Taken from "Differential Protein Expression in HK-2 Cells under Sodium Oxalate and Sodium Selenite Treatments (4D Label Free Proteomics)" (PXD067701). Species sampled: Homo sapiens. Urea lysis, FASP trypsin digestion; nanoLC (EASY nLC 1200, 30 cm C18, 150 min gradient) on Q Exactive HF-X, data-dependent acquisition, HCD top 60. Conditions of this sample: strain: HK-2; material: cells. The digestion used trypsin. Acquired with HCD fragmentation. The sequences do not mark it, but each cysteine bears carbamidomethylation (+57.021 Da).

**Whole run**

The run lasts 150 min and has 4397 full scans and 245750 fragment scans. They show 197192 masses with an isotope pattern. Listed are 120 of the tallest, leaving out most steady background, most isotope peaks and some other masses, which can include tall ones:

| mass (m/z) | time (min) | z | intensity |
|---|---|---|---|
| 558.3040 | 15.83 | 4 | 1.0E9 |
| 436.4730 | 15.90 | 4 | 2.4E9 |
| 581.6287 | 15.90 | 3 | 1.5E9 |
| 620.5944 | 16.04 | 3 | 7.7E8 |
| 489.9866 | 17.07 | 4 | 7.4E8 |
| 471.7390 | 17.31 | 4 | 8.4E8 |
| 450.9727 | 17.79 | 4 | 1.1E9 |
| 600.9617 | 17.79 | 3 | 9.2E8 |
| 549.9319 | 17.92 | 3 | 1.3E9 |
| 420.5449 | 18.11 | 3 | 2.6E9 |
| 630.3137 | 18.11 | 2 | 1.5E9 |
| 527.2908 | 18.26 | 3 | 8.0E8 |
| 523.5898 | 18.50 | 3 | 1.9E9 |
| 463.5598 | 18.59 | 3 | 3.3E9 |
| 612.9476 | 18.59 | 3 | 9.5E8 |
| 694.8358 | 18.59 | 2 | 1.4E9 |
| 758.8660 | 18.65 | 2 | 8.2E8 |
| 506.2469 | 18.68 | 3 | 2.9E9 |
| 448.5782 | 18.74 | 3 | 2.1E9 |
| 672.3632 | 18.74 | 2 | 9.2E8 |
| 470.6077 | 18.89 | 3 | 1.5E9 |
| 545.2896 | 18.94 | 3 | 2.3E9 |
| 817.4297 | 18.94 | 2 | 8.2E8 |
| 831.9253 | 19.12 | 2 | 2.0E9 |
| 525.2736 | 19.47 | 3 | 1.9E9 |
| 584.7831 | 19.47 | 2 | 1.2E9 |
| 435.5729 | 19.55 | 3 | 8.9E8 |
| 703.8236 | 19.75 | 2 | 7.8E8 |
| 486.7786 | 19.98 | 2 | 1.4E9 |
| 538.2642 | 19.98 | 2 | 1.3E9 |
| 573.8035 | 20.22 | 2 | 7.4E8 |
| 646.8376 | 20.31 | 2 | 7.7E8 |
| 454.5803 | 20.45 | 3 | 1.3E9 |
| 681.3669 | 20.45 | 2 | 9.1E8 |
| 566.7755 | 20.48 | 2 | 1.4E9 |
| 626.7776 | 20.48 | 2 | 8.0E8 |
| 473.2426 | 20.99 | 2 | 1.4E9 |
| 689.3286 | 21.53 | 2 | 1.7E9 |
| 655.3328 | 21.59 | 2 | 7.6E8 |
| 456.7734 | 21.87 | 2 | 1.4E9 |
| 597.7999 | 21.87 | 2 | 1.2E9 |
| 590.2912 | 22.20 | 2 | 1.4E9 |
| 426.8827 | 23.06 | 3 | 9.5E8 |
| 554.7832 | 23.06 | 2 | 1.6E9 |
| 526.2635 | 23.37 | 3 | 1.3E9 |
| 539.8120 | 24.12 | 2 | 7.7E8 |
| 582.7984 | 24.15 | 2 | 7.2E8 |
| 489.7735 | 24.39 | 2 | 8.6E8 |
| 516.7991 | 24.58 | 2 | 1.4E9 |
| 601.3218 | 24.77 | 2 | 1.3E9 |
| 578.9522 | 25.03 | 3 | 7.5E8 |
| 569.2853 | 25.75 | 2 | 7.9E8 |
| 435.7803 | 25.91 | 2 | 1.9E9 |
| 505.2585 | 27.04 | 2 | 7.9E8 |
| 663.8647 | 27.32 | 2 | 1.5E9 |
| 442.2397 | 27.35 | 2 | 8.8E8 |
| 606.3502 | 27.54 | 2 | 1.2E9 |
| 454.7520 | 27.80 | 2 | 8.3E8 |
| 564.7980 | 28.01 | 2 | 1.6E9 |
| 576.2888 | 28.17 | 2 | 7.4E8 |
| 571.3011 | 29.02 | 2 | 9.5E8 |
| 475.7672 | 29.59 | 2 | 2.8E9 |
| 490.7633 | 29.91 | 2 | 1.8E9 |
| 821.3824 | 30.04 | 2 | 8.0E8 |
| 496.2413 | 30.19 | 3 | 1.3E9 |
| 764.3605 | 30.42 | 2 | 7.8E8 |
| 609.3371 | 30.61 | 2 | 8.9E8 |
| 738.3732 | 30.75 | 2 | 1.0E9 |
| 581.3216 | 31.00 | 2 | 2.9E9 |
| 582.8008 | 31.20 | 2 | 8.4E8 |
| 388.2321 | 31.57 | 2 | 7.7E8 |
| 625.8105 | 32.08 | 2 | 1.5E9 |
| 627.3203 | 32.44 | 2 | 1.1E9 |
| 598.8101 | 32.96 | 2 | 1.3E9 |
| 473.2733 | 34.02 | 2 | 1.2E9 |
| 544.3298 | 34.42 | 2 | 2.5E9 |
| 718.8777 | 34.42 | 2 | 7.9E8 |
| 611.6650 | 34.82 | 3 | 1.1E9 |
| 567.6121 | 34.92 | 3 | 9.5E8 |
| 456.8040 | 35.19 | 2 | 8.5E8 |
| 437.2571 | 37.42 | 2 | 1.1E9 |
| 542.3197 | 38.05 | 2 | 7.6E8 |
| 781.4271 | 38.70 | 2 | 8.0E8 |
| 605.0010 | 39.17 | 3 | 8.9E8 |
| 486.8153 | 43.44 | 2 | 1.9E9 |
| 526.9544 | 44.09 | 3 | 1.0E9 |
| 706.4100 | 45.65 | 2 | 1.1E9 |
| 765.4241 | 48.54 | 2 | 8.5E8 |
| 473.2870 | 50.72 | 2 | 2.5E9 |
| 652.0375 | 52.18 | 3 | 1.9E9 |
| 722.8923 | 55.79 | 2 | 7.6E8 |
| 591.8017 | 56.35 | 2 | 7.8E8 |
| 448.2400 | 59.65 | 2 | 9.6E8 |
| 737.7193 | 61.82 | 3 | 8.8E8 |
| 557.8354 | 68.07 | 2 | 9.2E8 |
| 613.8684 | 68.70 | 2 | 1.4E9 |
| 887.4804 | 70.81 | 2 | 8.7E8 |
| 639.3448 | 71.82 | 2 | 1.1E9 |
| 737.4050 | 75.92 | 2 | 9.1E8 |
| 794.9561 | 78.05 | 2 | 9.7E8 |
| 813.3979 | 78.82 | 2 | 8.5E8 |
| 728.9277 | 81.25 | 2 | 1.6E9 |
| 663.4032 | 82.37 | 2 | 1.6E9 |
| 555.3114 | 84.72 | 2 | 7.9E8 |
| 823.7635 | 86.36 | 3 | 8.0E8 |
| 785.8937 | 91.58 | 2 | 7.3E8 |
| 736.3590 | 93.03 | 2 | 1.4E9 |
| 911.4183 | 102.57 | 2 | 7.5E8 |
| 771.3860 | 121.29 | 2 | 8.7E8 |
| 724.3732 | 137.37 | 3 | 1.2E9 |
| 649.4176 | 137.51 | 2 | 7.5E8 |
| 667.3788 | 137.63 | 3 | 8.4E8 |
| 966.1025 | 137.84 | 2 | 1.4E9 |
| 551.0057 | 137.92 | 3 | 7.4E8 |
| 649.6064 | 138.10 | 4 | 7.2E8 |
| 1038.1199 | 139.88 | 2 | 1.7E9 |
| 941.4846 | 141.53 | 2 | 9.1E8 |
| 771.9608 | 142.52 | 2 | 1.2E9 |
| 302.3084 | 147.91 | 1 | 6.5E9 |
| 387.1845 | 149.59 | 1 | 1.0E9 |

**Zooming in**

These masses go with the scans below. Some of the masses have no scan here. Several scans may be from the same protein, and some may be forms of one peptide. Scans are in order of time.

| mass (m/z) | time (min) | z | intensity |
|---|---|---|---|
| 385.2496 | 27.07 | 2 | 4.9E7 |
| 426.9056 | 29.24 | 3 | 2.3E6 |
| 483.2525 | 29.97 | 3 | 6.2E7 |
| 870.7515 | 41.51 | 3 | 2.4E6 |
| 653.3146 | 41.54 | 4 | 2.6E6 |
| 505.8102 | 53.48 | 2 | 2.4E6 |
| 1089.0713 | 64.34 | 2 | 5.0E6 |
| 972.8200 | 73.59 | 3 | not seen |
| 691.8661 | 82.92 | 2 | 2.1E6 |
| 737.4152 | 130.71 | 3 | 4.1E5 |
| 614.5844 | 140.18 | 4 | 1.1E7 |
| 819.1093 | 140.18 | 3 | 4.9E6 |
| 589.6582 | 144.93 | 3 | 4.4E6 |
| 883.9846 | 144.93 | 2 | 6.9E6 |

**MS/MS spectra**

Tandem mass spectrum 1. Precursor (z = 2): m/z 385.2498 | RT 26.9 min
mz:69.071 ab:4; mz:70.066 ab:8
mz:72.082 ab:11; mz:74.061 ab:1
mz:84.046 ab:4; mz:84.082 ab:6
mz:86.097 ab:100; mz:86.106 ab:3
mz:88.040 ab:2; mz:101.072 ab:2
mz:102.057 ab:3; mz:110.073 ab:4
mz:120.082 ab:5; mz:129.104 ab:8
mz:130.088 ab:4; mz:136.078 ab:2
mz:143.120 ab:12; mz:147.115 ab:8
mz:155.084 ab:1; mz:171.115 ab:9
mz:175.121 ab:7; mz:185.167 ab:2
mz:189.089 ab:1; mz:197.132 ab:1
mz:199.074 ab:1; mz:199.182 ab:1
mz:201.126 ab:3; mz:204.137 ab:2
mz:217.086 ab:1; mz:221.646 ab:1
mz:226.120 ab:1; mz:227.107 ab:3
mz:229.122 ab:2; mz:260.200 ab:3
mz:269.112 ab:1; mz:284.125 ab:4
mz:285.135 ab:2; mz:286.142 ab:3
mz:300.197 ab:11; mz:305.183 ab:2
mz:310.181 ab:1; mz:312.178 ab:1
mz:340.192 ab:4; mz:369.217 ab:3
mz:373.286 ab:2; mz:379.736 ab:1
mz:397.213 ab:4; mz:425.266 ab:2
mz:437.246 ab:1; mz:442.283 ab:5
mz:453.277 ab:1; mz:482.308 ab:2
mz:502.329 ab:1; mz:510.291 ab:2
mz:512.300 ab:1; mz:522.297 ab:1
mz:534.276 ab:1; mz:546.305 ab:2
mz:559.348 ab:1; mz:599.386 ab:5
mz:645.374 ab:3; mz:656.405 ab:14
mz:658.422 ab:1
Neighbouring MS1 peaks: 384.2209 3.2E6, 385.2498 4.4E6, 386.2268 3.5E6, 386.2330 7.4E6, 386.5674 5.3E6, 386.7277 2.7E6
Best hit: LPEILGK, 35%; EPGLLLK, 30%
Different peptides fit this precursor.
Peak identities, taking the likeliest candidate:
147.115	y1
204.137	y2
559.348	y5
656.405	y6
340.192	b3
453.277	b4
129.104	y1-18
130.088	y1-17
300.197	y3-17
143.120	int(LG-28)
171.115	int(LG)
227.107	int(PE)
70.066	Imm-P
84.046	Imm-E-18
84.082	Imm-K-17
86.097	Imm-L/I
102.057	Imm-E

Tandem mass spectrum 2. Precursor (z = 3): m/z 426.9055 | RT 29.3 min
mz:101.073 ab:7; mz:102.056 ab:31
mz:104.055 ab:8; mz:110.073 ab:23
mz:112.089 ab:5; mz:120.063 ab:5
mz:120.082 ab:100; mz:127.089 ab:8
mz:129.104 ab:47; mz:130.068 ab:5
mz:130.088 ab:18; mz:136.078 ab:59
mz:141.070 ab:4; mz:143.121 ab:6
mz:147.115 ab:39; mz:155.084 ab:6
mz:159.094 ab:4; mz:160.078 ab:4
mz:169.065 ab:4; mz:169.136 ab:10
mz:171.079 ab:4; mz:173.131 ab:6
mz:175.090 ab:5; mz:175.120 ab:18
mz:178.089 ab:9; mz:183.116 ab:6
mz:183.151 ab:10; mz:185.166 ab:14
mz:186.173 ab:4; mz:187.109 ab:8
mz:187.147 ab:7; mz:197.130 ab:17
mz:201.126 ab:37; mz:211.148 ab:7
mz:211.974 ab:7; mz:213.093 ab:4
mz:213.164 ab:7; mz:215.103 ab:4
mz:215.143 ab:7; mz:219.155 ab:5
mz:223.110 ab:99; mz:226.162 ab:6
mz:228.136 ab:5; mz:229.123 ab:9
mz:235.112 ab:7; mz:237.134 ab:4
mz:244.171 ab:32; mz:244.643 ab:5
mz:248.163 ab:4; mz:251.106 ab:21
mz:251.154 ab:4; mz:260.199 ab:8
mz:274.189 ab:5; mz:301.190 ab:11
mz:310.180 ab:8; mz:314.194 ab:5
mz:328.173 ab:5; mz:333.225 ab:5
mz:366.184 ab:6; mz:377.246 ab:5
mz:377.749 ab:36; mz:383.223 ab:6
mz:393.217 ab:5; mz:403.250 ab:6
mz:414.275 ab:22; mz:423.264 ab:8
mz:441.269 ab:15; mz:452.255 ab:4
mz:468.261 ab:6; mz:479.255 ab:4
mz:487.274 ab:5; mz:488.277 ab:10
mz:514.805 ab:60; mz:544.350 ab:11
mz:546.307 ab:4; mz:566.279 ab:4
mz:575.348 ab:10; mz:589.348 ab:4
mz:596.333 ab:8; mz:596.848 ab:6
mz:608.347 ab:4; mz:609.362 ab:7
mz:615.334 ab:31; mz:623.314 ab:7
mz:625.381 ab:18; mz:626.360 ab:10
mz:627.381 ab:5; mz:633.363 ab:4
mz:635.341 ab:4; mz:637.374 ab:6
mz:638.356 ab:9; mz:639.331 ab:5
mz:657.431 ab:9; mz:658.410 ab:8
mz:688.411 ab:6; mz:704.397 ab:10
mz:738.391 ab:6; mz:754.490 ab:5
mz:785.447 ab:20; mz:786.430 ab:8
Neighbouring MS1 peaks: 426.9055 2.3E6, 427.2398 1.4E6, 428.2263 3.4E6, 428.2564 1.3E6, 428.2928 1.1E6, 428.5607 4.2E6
Best hit: SYFVRPDLGPK, 99%
Protein: Lysine-specific demethylase 3B (KDM3B, Q7LBC6)
Peak identities:
147.115	y1
244.171	y2
301.190	y3
414.275	y4
626.360	y6
441.269	y8^2
514.805	y9^2
596.333	y10^2
251.106	b2
129.104	y1-18
130.088	y1-17
608.347	y6-18
383.223	y7-17^2
635.341	b5-18
223.110	a2
403.250	int(FVR)
468.261	int(VRPD)
112.089	Imm-R-17
120.082	Imm-F
136.078	Imm-Y

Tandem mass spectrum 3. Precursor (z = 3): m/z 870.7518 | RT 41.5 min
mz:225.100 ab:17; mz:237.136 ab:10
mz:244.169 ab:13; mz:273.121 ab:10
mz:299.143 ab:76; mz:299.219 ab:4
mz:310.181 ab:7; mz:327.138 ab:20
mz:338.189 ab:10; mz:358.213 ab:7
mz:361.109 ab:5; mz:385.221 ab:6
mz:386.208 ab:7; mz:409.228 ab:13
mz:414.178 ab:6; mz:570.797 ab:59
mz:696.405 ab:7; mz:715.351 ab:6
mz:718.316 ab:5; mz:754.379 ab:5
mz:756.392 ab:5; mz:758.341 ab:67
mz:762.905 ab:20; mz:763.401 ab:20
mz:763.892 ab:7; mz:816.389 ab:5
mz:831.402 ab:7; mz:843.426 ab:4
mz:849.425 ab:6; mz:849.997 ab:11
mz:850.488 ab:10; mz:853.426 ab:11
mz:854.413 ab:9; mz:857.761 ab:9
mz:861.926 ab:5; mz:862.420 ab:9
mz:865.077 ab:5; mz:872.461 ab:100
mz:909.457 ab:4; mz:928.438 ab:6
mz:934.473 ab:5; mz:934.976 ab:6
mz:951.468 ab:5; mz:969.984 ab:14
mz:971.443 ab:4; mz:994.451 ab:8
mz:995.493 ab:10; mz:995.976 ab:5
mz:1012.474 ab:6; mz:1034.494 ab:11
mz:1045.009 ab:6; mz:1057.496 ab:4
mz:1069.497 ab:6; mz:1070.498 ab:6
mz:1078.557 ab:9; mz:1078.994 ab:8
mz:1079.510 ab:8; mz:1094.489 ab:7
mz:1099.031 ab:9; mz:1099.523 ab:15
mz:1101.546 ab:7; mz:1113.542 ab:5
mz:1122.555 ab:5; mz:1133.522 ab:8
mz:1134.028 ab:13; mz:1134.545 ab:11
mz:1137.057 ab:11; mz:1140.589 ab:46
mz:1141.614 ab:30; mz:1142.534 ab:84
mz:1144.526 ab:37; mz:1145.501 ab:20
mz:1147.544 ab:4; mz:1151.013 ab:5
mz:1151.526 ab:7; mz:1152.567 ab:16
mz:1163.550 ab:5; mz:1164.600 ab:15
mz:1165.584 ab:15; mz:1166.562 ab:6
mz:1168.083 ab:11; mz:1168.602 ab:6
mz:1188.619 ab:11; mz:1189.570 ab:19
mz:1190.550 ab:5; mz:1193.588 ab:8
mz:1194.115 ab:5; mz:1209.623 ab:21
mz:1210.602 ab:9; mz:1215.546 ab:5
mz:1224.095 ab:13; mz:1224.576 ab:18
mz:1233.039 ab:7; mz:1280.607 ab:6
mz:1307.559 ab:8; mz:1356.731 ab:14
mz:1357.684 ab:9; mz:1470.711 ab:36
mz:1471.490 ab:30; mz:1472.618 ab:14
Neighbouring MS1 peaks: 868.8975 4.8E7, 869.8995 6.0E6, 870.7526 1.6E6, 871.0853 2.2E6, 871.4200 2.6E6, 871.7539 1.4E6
Best hit: YYSEEAEVDLRDPGRDYELYK, 99%
Protein: THO complex subunit 5 (THOC5, Q13769)
Peak identities:
310.181	y2
1140.589	y9
570.797	y9^2
762.905	y12^2
934.473	y15^2
969.984	y16^2
1034.494	y17^2
1099.031	y18^2
1142.534	y19^2
1224.095	y20^2
816.389	y20^3
327.138	b2
414.178	b3
1094.489	b18^2
1151.013	b19^2
1122.555	y9-18
754.379	y12-17^2
1133.522	y19-18^2
1134.028	y19-17^2
1215.546	y20-17^2
299.143	a2
865.077	parent-17^3
385.221	int(DLR)
763.401	y12^2 M+1
934.976	y15^2 M+1

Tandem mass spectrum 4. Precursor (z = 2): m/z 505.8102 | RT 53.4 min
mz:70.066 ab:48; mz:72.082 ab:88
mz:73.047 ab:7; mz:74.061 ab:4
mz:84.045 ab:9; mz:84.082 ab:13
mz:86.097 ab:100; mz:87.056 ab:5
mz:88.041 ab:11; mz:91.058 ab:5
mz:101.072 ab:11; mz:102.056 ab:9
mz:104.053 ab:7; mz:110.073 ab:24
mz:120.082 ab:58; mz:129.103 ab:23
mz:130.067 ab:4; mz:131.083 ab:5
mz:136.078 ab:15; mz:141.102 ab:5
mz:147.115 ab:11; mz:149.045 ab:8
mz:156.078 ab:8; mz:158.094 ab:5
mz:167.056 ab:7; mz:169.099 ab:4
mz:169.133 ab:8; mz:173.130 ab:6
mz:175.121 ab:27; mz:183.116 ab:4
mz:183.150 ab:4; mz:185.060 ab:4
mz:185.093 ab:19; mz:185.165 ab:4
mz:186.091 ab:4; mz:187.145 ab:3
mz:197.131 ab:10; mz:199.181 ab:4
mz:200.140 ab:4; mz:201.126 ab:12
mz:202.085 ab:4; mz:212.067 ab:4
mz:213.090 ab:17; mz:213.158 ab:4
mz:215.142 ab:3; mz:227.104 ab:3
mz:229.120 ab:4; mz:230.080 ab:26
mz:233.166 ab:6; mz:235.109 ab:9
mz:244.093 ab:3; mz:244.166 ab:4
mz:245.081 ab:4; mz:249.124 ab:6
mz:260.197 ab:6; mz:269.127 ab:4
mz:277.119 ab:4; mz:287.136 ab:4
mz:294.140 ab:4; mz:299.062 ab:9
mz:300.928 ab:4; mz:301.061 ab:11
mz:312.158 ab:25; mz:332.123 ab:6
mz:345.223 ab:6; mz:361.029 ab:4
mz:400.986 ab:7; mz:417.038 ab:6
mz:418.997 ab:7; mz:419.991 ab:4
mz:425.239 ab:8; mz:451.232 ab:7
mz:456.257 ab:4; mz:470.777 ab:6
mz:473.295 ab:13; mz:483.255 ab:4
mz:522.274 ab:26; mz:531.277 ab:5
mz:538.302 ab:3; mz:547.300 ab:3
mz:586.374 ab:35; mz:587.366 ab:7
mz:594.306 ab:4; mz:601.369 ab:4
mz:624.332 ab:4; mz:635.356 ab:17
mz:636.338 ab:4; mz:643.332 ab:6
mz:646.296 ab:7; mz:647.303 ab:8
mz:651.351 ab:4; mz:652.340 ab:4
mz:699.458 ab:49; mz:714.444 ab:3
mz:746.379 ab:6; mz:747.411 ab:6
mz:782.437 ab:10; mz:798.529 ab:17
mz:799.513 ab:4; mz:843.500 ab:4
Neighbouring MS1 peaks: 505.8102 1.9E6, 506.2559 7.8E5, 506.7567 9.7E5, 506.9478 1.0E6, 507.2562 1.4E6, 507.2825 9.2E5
Best hit: DPVLLQGIR, 98%
Protein: Lysine-specific demethylase 3B (KDM3B, Q7LBC6)
Peak identities:
175.121	y1
586.374	y5
699.458	y6
798.529	y7
213.090	b2
312.158	b3
425.239	b4
158.094	y1-17
456.257	y4-17
88.041	a1
185.093	a2
169.133	int(PV-28)
186.091	int(QG)
197.131	int(PV)
70.066	Imm-P
72.082	Imm-V
84.045	Imm-Q-17
86.097	Imm-L/I
101.072	Imm-Q

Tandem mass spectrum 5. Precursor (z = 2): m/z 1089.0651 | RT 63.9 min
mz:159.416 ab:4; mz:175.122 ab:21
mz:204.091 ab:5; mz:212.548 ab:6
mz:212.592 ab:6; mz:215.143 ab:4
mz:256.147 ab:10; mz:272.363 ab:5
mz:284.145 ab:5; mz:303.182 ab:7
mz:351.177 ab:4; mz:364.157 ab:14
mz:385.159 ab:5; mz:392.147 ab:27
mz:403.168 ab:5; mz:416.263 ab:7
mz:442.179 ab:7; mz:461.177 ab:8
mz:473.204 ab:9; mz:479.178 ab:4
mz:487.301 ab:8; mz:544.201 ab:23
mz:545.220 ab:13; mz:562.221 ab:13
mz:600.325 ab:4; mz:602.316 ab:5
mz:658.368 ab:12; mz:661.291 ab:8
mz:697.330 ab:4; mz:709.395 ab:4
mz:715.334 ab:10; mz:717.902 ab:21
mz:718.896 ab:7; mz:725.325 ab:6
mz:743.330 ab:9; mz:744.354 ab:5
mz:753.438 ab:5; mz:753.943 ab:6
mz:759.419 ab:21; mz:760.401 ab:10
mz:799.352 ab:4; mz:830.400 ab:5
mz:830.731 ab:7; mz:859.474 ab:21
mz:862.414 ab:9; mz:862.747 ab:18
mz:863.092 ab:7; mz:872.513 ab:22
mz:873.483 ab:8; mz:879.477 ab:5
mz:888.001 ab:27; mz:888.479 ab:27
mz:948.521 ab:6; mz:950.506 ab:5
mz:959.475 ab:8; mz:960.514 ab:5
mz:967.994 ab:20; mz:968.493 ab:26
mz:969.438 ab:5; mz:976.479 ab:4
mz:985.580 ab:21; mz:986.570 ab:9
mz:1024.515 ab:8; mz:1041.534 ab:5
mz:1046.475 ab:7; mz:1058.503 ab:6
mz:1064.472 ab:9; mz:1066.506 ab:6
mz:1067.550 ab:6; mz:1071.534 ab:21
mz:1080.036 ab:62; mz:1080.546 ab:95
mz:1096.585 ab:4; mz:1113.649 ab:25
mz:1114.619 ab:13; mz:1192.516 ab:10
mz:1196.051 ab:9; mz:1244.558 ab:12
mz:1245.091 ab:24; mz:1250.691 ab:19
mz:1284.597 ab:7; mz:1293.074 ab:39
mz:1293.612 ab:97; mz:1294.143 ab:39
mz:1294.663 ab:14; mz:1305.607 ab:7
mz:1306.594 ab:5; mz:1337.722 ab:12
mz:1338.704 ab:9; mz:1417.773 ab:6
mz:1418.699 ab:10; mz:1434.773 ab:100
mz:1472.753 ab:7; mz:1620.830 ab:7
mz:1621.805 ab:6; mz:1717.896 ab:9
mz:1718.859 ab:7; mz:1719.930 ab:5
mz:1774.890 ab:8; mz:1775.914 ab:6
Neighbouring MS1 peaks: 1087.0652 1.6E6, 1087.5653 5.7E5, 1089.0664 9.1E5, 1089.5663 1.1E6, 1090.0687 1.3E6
Best hit: ELCGPWPSHQLLTNQLQR, 99%
Protein: THO complex subunit 5 (THOC5, Q13769)
Peak identities:
175.122	y1
303.182	y2
416.263	y3
658.368	y5
759.419	y6
872.513	y7
985.580	y8
1113.649	y9
1250.691	y10
1337.722	y11
1434.773	y12
717.902	y12^2
1620.830	y13
1717.896	y14
859.474	y14^2
967.994	y16^2
1024.515	y17^2
403.168	b3
743.330	b6
1064.472	b9
1192.516	b10
1305.607	b11
1418.699	b12
1417.773	y12-17
709.395	y12-17^2
879.477	y15-17^2
959.475	y16-17^2
385.159	b3-18
442.179	b4-18
725.325	b6-18
1046.475	b9-18
215.143	a2
1080.036	parent-18^2
1080.546	parent-17^2
968.493	y16^2 M+1

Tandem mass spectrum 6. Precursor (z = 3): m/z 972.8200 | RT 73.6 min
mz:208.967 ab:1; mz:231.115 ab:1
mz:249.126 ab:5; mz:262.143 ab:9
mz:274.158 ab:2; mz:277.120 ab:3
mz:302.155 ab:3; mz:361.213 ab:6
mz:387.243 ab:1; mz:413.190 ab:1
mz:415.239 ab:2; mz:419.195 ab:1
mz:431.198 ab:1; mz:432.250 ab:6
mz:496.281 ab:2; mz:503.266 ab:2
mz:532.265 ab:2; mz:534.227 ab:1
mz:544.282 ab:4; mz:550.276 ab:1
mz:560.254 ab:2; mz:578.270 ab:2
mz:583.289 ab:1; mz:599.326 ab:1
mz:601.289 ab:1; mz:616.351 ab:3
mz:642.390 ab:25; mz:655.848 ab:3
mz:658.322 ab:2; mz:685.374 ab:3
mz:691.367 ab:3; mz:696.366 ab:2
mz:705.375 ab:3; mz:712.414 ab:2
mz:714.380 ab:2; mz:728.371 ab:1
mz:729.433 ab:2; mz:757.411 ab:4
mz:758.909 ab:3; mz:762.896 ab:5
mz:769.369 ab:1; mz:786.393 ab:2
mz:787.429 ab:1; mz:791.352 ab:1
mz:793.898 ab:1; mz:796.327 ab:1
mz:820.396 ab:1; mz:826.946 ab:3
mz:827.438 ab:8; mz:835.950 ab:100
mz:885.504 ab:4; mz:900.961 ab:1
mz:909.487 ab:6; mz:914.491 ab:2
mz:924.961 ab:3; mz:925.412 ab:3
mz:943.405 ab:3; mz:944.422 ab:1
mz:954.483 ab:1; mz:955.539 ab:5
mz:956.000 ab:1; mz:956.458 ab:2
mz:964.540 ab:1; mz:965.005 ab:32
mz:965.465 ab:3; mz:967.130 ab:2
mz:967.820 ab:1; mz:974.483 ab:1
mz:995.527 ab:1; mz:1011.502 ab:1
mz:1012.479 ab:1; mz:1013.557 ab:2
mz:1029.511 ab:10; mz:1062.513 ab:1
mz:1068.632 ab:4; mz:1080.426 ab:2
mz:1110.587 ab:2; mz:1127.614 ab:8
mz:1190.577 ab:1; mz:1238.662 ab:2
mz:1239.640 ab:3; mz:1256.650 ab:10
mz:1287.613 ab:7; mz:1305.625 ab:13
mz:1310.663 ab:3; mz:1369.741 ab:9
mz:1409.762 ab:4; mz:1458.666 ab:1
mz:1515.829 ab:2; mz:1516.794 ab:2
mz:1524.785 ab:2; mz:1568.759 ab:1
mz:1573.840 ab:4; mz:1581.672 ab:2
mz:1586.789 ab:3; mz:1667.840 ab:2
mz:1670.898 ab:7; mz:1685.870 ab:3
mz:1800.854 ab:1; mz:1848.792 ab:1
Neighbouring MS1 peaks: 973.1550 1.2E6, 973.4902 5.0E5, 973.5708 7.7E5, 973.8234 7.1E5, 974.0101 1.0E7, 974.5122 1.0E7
Best hit: no reliable match

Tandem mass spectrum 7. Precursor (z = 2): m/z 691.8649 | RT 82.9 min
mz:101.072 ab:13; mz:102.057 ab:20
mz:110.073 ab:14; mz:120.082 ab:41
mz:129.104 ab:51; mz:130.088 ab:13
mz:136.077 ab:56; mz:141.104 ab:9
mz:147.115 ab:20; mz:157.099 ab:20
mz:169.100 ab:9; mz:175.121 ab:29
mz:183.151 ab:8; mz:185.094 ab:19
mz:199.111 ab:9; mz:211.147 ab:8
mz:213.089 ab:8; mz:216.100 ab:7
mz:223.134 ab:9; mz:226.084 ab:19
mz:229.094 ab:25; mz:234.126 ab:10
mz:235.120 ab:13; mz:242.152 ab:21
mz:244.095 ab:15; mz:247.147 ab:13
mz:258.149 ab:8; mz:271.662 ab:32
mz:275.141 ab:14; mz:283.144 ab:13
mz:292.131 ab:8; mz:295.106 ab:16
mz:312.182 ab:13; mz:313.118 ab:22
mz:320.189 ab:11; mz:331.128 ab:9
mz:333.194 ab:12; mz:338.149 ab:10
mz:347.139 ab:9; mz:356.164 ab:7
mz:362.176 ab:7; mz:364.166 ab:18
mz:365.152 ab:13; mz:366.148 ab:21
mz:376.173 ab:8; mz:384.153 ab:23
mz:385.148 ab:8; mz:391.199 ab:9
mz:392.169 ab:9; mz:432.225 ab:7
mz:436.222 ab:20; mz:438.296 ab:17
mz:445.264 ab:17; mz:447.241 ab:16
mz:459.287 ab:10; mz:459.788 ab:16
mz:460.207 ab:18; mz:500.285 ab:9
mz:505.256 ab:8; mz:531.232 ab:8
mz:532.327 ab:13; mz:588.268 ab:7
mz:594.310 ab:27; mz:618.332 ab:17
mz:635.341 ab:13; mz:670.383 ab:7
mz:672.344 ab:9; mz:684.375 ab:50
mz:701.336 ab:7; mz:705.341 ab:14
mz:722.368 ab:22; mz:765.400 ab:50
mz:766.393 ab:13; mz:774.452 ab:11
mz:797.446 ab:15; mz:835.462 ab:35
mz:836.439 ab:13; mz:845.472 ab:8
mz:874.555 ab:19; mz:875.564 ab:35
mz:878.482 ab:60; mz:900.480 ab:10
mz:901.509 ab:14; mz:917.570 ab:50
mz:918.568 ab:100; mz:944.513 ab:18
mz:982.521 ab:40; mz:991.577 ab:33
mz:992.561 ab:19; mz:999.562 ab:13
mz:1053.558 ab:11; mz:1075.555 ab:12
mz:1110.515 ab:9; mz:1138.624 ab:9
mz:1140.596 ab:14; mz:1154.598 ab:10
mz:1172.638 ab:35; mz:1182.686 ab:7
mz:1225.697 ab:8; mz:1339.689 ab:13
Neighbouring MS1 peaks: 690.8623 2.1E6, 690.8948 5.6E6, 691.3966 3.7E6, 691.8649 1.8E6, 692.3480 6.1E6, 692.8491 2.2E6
Best hit: GGNYLLFNLSER, 70%
Protein: Tensin-1 (TNS1, Q9HBL0), if the peptide is right
Peak identities:
175.121	y1
391.199	y3
878.482	y7
991.577	y8
229.094	b3
618.332	b6
765.400	b7
102.057	Imm-E
120.082	Imm-F
136.077	Imm-Y

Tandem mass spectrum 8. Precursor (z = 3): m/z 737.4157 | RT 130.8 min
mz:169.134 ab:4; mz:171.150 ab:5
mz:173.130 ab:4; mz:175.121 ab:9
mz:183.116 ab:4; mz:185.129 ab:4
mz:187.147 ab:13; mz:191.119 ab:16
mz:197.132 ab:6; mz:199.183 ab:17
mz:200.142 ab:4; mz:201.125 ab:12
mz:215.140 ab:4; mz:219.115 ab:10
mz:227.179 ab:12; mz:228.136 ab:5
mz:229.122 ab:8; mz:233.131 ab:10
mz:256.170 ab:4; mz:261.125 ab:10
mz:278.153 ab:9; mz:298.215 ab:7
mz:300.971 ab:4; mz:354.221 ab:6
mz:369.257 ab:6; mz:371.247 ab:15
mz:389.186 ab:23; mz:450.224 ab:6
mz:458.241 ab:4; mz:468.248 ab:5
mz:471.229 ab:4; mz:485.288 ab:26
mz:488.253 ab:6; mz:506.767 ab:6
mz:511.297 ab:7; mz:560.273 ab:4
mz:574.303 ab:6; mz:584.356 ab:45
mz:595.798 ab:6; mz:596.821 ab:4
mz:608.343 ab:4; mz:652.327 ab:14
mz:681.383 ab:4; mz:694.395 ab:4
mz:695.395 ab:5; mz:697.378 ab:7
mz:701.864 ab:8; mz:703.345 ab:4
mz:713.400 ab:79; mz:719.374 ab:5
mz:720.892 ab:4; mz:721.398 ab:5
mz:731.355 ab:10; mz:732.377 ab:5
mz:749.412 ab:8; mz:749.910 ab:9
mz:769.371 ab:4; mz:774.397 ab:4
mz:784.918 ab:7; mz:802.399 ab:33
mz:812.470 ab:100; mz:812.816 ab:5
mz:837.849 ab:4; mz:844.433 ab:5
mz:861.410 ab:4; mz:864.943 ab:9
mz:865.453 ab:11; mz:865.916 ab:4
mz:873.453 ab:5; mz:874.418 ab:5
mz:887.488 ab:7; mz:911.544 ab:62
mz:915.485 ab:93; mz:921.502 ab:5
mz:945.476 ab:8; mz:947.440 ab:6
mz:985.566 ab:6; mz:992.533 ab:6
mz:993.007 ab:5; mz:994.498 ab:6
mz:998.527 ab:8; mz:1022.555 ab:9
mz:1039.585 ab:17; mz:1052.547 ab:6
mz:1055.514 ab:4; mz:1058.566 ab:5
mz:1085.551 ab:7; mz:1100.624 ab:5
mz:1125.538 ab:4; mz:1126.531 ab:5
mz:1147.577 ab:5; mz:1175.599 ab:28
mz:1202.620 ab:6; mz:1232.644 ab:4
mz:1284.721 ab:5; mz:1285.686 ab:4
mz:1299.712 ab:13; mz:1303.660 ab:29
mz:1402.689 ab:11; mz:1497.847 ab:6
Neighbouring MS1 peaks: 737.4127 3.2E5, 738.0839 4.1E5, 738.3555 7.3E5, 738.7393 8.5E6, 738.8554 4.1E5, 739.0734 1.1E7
Best hit: LIAAICAGPTALLAHEIGFGSK, 85%
Protein: Parkinson disease protein 7 (PARK7, Q99497)
Peak identities:
608.343	y6
945.476	y9
1058.566	y10
720.892	y14^2
749.412	y15^2
784.918	y16^2
864.943	y17^2
992.533	y20^2
227.179	b2
298.215	b3
713.400	b7
719.374	y7-18
695.395	b7-18
199.183	a2
721.398	y14^2 M+1
749.910	y15^2 M+1

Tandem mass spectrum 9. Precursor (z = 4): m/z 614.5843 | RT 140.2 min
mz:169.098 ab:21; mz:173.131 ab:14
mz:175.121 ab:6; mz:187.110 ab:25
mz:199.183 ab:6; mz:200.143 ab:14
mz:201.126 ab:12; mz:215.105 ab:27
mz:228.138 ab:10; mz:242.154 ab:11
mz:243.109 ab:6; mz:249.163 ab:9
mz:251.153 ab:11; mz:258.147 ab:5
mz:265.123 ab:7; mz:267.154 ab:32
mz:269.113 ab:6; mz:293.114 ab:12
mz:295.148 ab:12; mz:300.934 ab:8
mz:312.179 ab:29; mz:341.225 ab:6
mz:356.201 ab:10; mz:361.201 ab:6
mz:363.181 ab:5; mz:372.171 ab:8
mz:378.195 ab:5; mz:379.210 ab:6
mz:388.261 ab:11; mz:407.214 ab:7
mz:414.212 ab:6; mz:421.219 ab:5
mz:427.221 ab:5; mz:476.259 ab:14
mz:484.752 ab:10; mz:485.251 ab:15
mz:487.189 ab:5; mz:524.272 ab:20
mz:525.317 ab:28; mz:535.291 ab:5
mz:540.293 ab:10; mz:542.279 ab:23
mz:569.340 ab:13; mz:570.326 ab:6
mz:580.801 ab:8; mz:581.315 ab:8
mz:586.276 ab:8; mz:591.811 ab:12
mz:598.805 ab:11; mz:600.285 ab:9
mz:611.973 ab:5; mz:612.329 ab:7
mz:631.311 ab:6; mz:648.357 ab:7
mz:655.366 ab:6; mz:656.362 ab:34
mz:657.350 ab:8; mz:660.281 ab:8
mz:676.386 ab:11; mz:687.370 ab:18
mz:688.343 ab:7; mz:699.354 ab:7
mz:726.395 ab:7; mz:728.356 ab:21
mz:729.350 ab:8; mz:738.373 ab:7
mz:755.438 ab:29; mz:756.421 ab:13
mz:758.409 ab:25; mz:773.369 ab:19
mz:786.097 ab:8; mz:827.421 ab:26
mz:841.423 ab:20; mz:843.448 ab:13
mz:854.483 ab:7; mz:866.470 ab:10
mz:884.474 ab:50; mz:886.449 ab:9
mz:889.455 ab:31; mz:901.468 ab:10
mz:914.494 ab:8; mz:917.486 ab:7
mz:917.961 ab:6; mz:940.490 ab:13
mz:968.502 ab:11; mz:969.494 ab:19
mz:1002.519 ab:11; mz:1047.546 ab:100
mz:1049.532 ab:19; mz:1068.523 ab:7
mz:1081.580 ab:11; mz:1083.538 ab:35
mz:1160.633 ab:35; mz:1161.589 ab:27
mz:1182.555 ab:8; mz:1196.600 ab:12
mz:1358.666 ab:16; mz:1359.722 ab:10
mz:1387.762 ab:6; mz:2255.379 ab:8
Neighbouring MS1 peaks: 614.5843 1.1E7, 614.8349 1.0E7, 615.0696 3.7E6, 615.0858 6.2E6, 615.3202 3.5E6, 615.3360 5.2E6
Best hit: VDAYHLQLQNLLYEVMHLQK, 99%
Protein: THO complex subunit 5 (THOC5, Q13769)
Peak identities:
388.261	y3
525.317	y4
656.362	y5
755.438	y6
884.474	y7
1047.546	y8
524.272	y8^2
1160.633	y9
1387.762	y11
758.409	y12^2
786.097	y19^3
215.105	b2
586.276	b5
699.354	b6
827.421	b7
414.212	b7^2
940.490	b8
591.811	b10^2
648.357	b11^2
866.470	y7-18
187.110	a2
258.147	a3
341.225	int(NLL)
372.171	int(AYH)
542.279	int(YHLQ)

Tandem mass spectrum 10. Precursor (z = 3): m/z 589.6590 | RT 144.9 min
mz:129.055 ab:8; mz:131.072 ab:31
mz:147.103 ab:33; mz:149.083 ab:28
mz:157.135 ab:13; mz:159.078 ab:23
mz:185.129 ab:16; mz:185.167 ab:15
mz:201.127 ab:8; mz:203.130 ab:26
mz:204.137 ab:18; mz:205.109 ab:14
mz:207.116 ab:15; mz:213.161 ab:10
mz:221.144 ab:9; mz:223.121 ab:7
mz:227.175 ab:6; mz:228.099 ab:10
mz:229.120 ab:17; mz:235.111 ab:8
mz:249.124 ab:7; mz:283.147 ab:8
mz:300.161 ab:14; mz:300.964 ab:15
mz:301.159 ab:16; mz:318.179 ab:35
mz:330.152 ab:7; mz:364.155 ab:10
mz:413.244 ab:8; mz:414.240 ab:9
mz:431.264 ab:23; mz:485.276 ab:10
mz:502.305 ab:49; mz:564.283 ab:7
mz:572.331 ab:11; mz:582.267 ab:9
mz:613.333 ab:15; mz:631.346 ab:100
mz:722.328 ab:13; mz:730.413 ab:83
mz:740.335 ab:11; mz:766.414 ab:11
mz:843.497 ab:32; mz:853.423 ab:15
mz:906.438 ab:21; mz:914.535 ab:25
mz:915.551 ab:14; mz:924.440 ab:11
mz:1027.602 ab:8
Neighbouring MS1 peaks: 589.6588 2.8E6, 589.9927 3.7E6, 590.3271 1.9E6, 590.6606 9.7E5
Best hit: GTSFEFALAIVEALNGK, 99%
Protein: Parkinson disease protein 7 (PARK7, Q99497)
Peak identities:
204.137	y2
318.179	y3
431.264	y4
502.305	y5
631.346	y6
730.413	y7
843.497	y8
914.535	y9
1027.602	y10
159.078	b2
740.335	b7
853.423	b8
924.440	b9
414.240	y4-17
485.276	y5-17
613.333	y6-18
413.244	y8-18^2
228.099	b3-18
722.328	b7-18
906.438	b9-18
157.135	int(AL-28)
185.129	int(AL)
185.167	int(IV-28)
207.116	int(SF-28)
213.161	int(IV)
229.120	int(VE)
235.111	int(SF)
364.155	int(SFE)

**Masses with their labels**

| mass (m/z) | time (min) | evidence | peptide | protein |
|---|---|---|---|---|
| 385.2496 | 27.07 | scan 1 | LPEILGK (only a guess) | - |
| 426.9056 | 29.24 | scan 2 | SYFVRPDLGPK | KDM3B |
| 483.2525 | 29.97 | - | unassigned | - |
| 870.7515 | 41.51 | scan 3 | YYSEEAEVDLRDPGRDYELYK | THOC5 |
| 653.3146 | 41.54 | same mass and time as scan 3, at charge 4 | YYSEEAEVDLRDPGRDYELYK | THOC5 |
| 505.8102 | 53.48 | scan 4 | DPVLLQGIR | KDM3B |
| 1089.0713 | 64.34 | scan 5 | ELCGPWPSHQLLTNQLQR | THOC5 |
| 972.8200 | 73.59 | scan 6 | unassigned | - |
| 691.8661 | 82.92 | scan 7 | GGNYLLFNLSER (uncertain) | TNS1, if the peptide is right |
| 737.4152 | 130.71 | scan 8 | LIAAICAGPTALLAHEIGFGSK | PARK7 |
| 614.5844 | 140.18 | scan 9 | VDAYHLQLQNLLYEVMHLQK | THOC5 |
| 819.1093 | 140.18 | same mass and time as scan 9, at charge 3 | VDAYHLQLQNLLYEVMHLQK | THOC5 |
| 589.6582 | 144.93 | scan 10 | GTSFEFALAIVEALNGK | PARK7 |
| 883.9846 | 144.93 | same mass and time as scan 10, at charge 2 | GTSFEFALAIVEALNGK | PARK7 |

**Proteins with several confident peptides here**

- Scans 2 and 4: 2 peptides of Lysine-specific demethylase 3B (KDM3B, Q7LBC6). These scans cover residues 103-111 and 1529-1539 of its 1761 residues.
- Scans 3, 5 and 9: 3 peptides of THO complex subunit 5 (THOC5, Q13769). These scans cover residues 36-56, 123-142 and 611-628 of its 683 residues.
- Scans 8 and 10: 2 peptides of Parkinson disease protein 7 (PARK7, Q99497). These scans cover residues 101-122 and 159-175 of its 189 residues.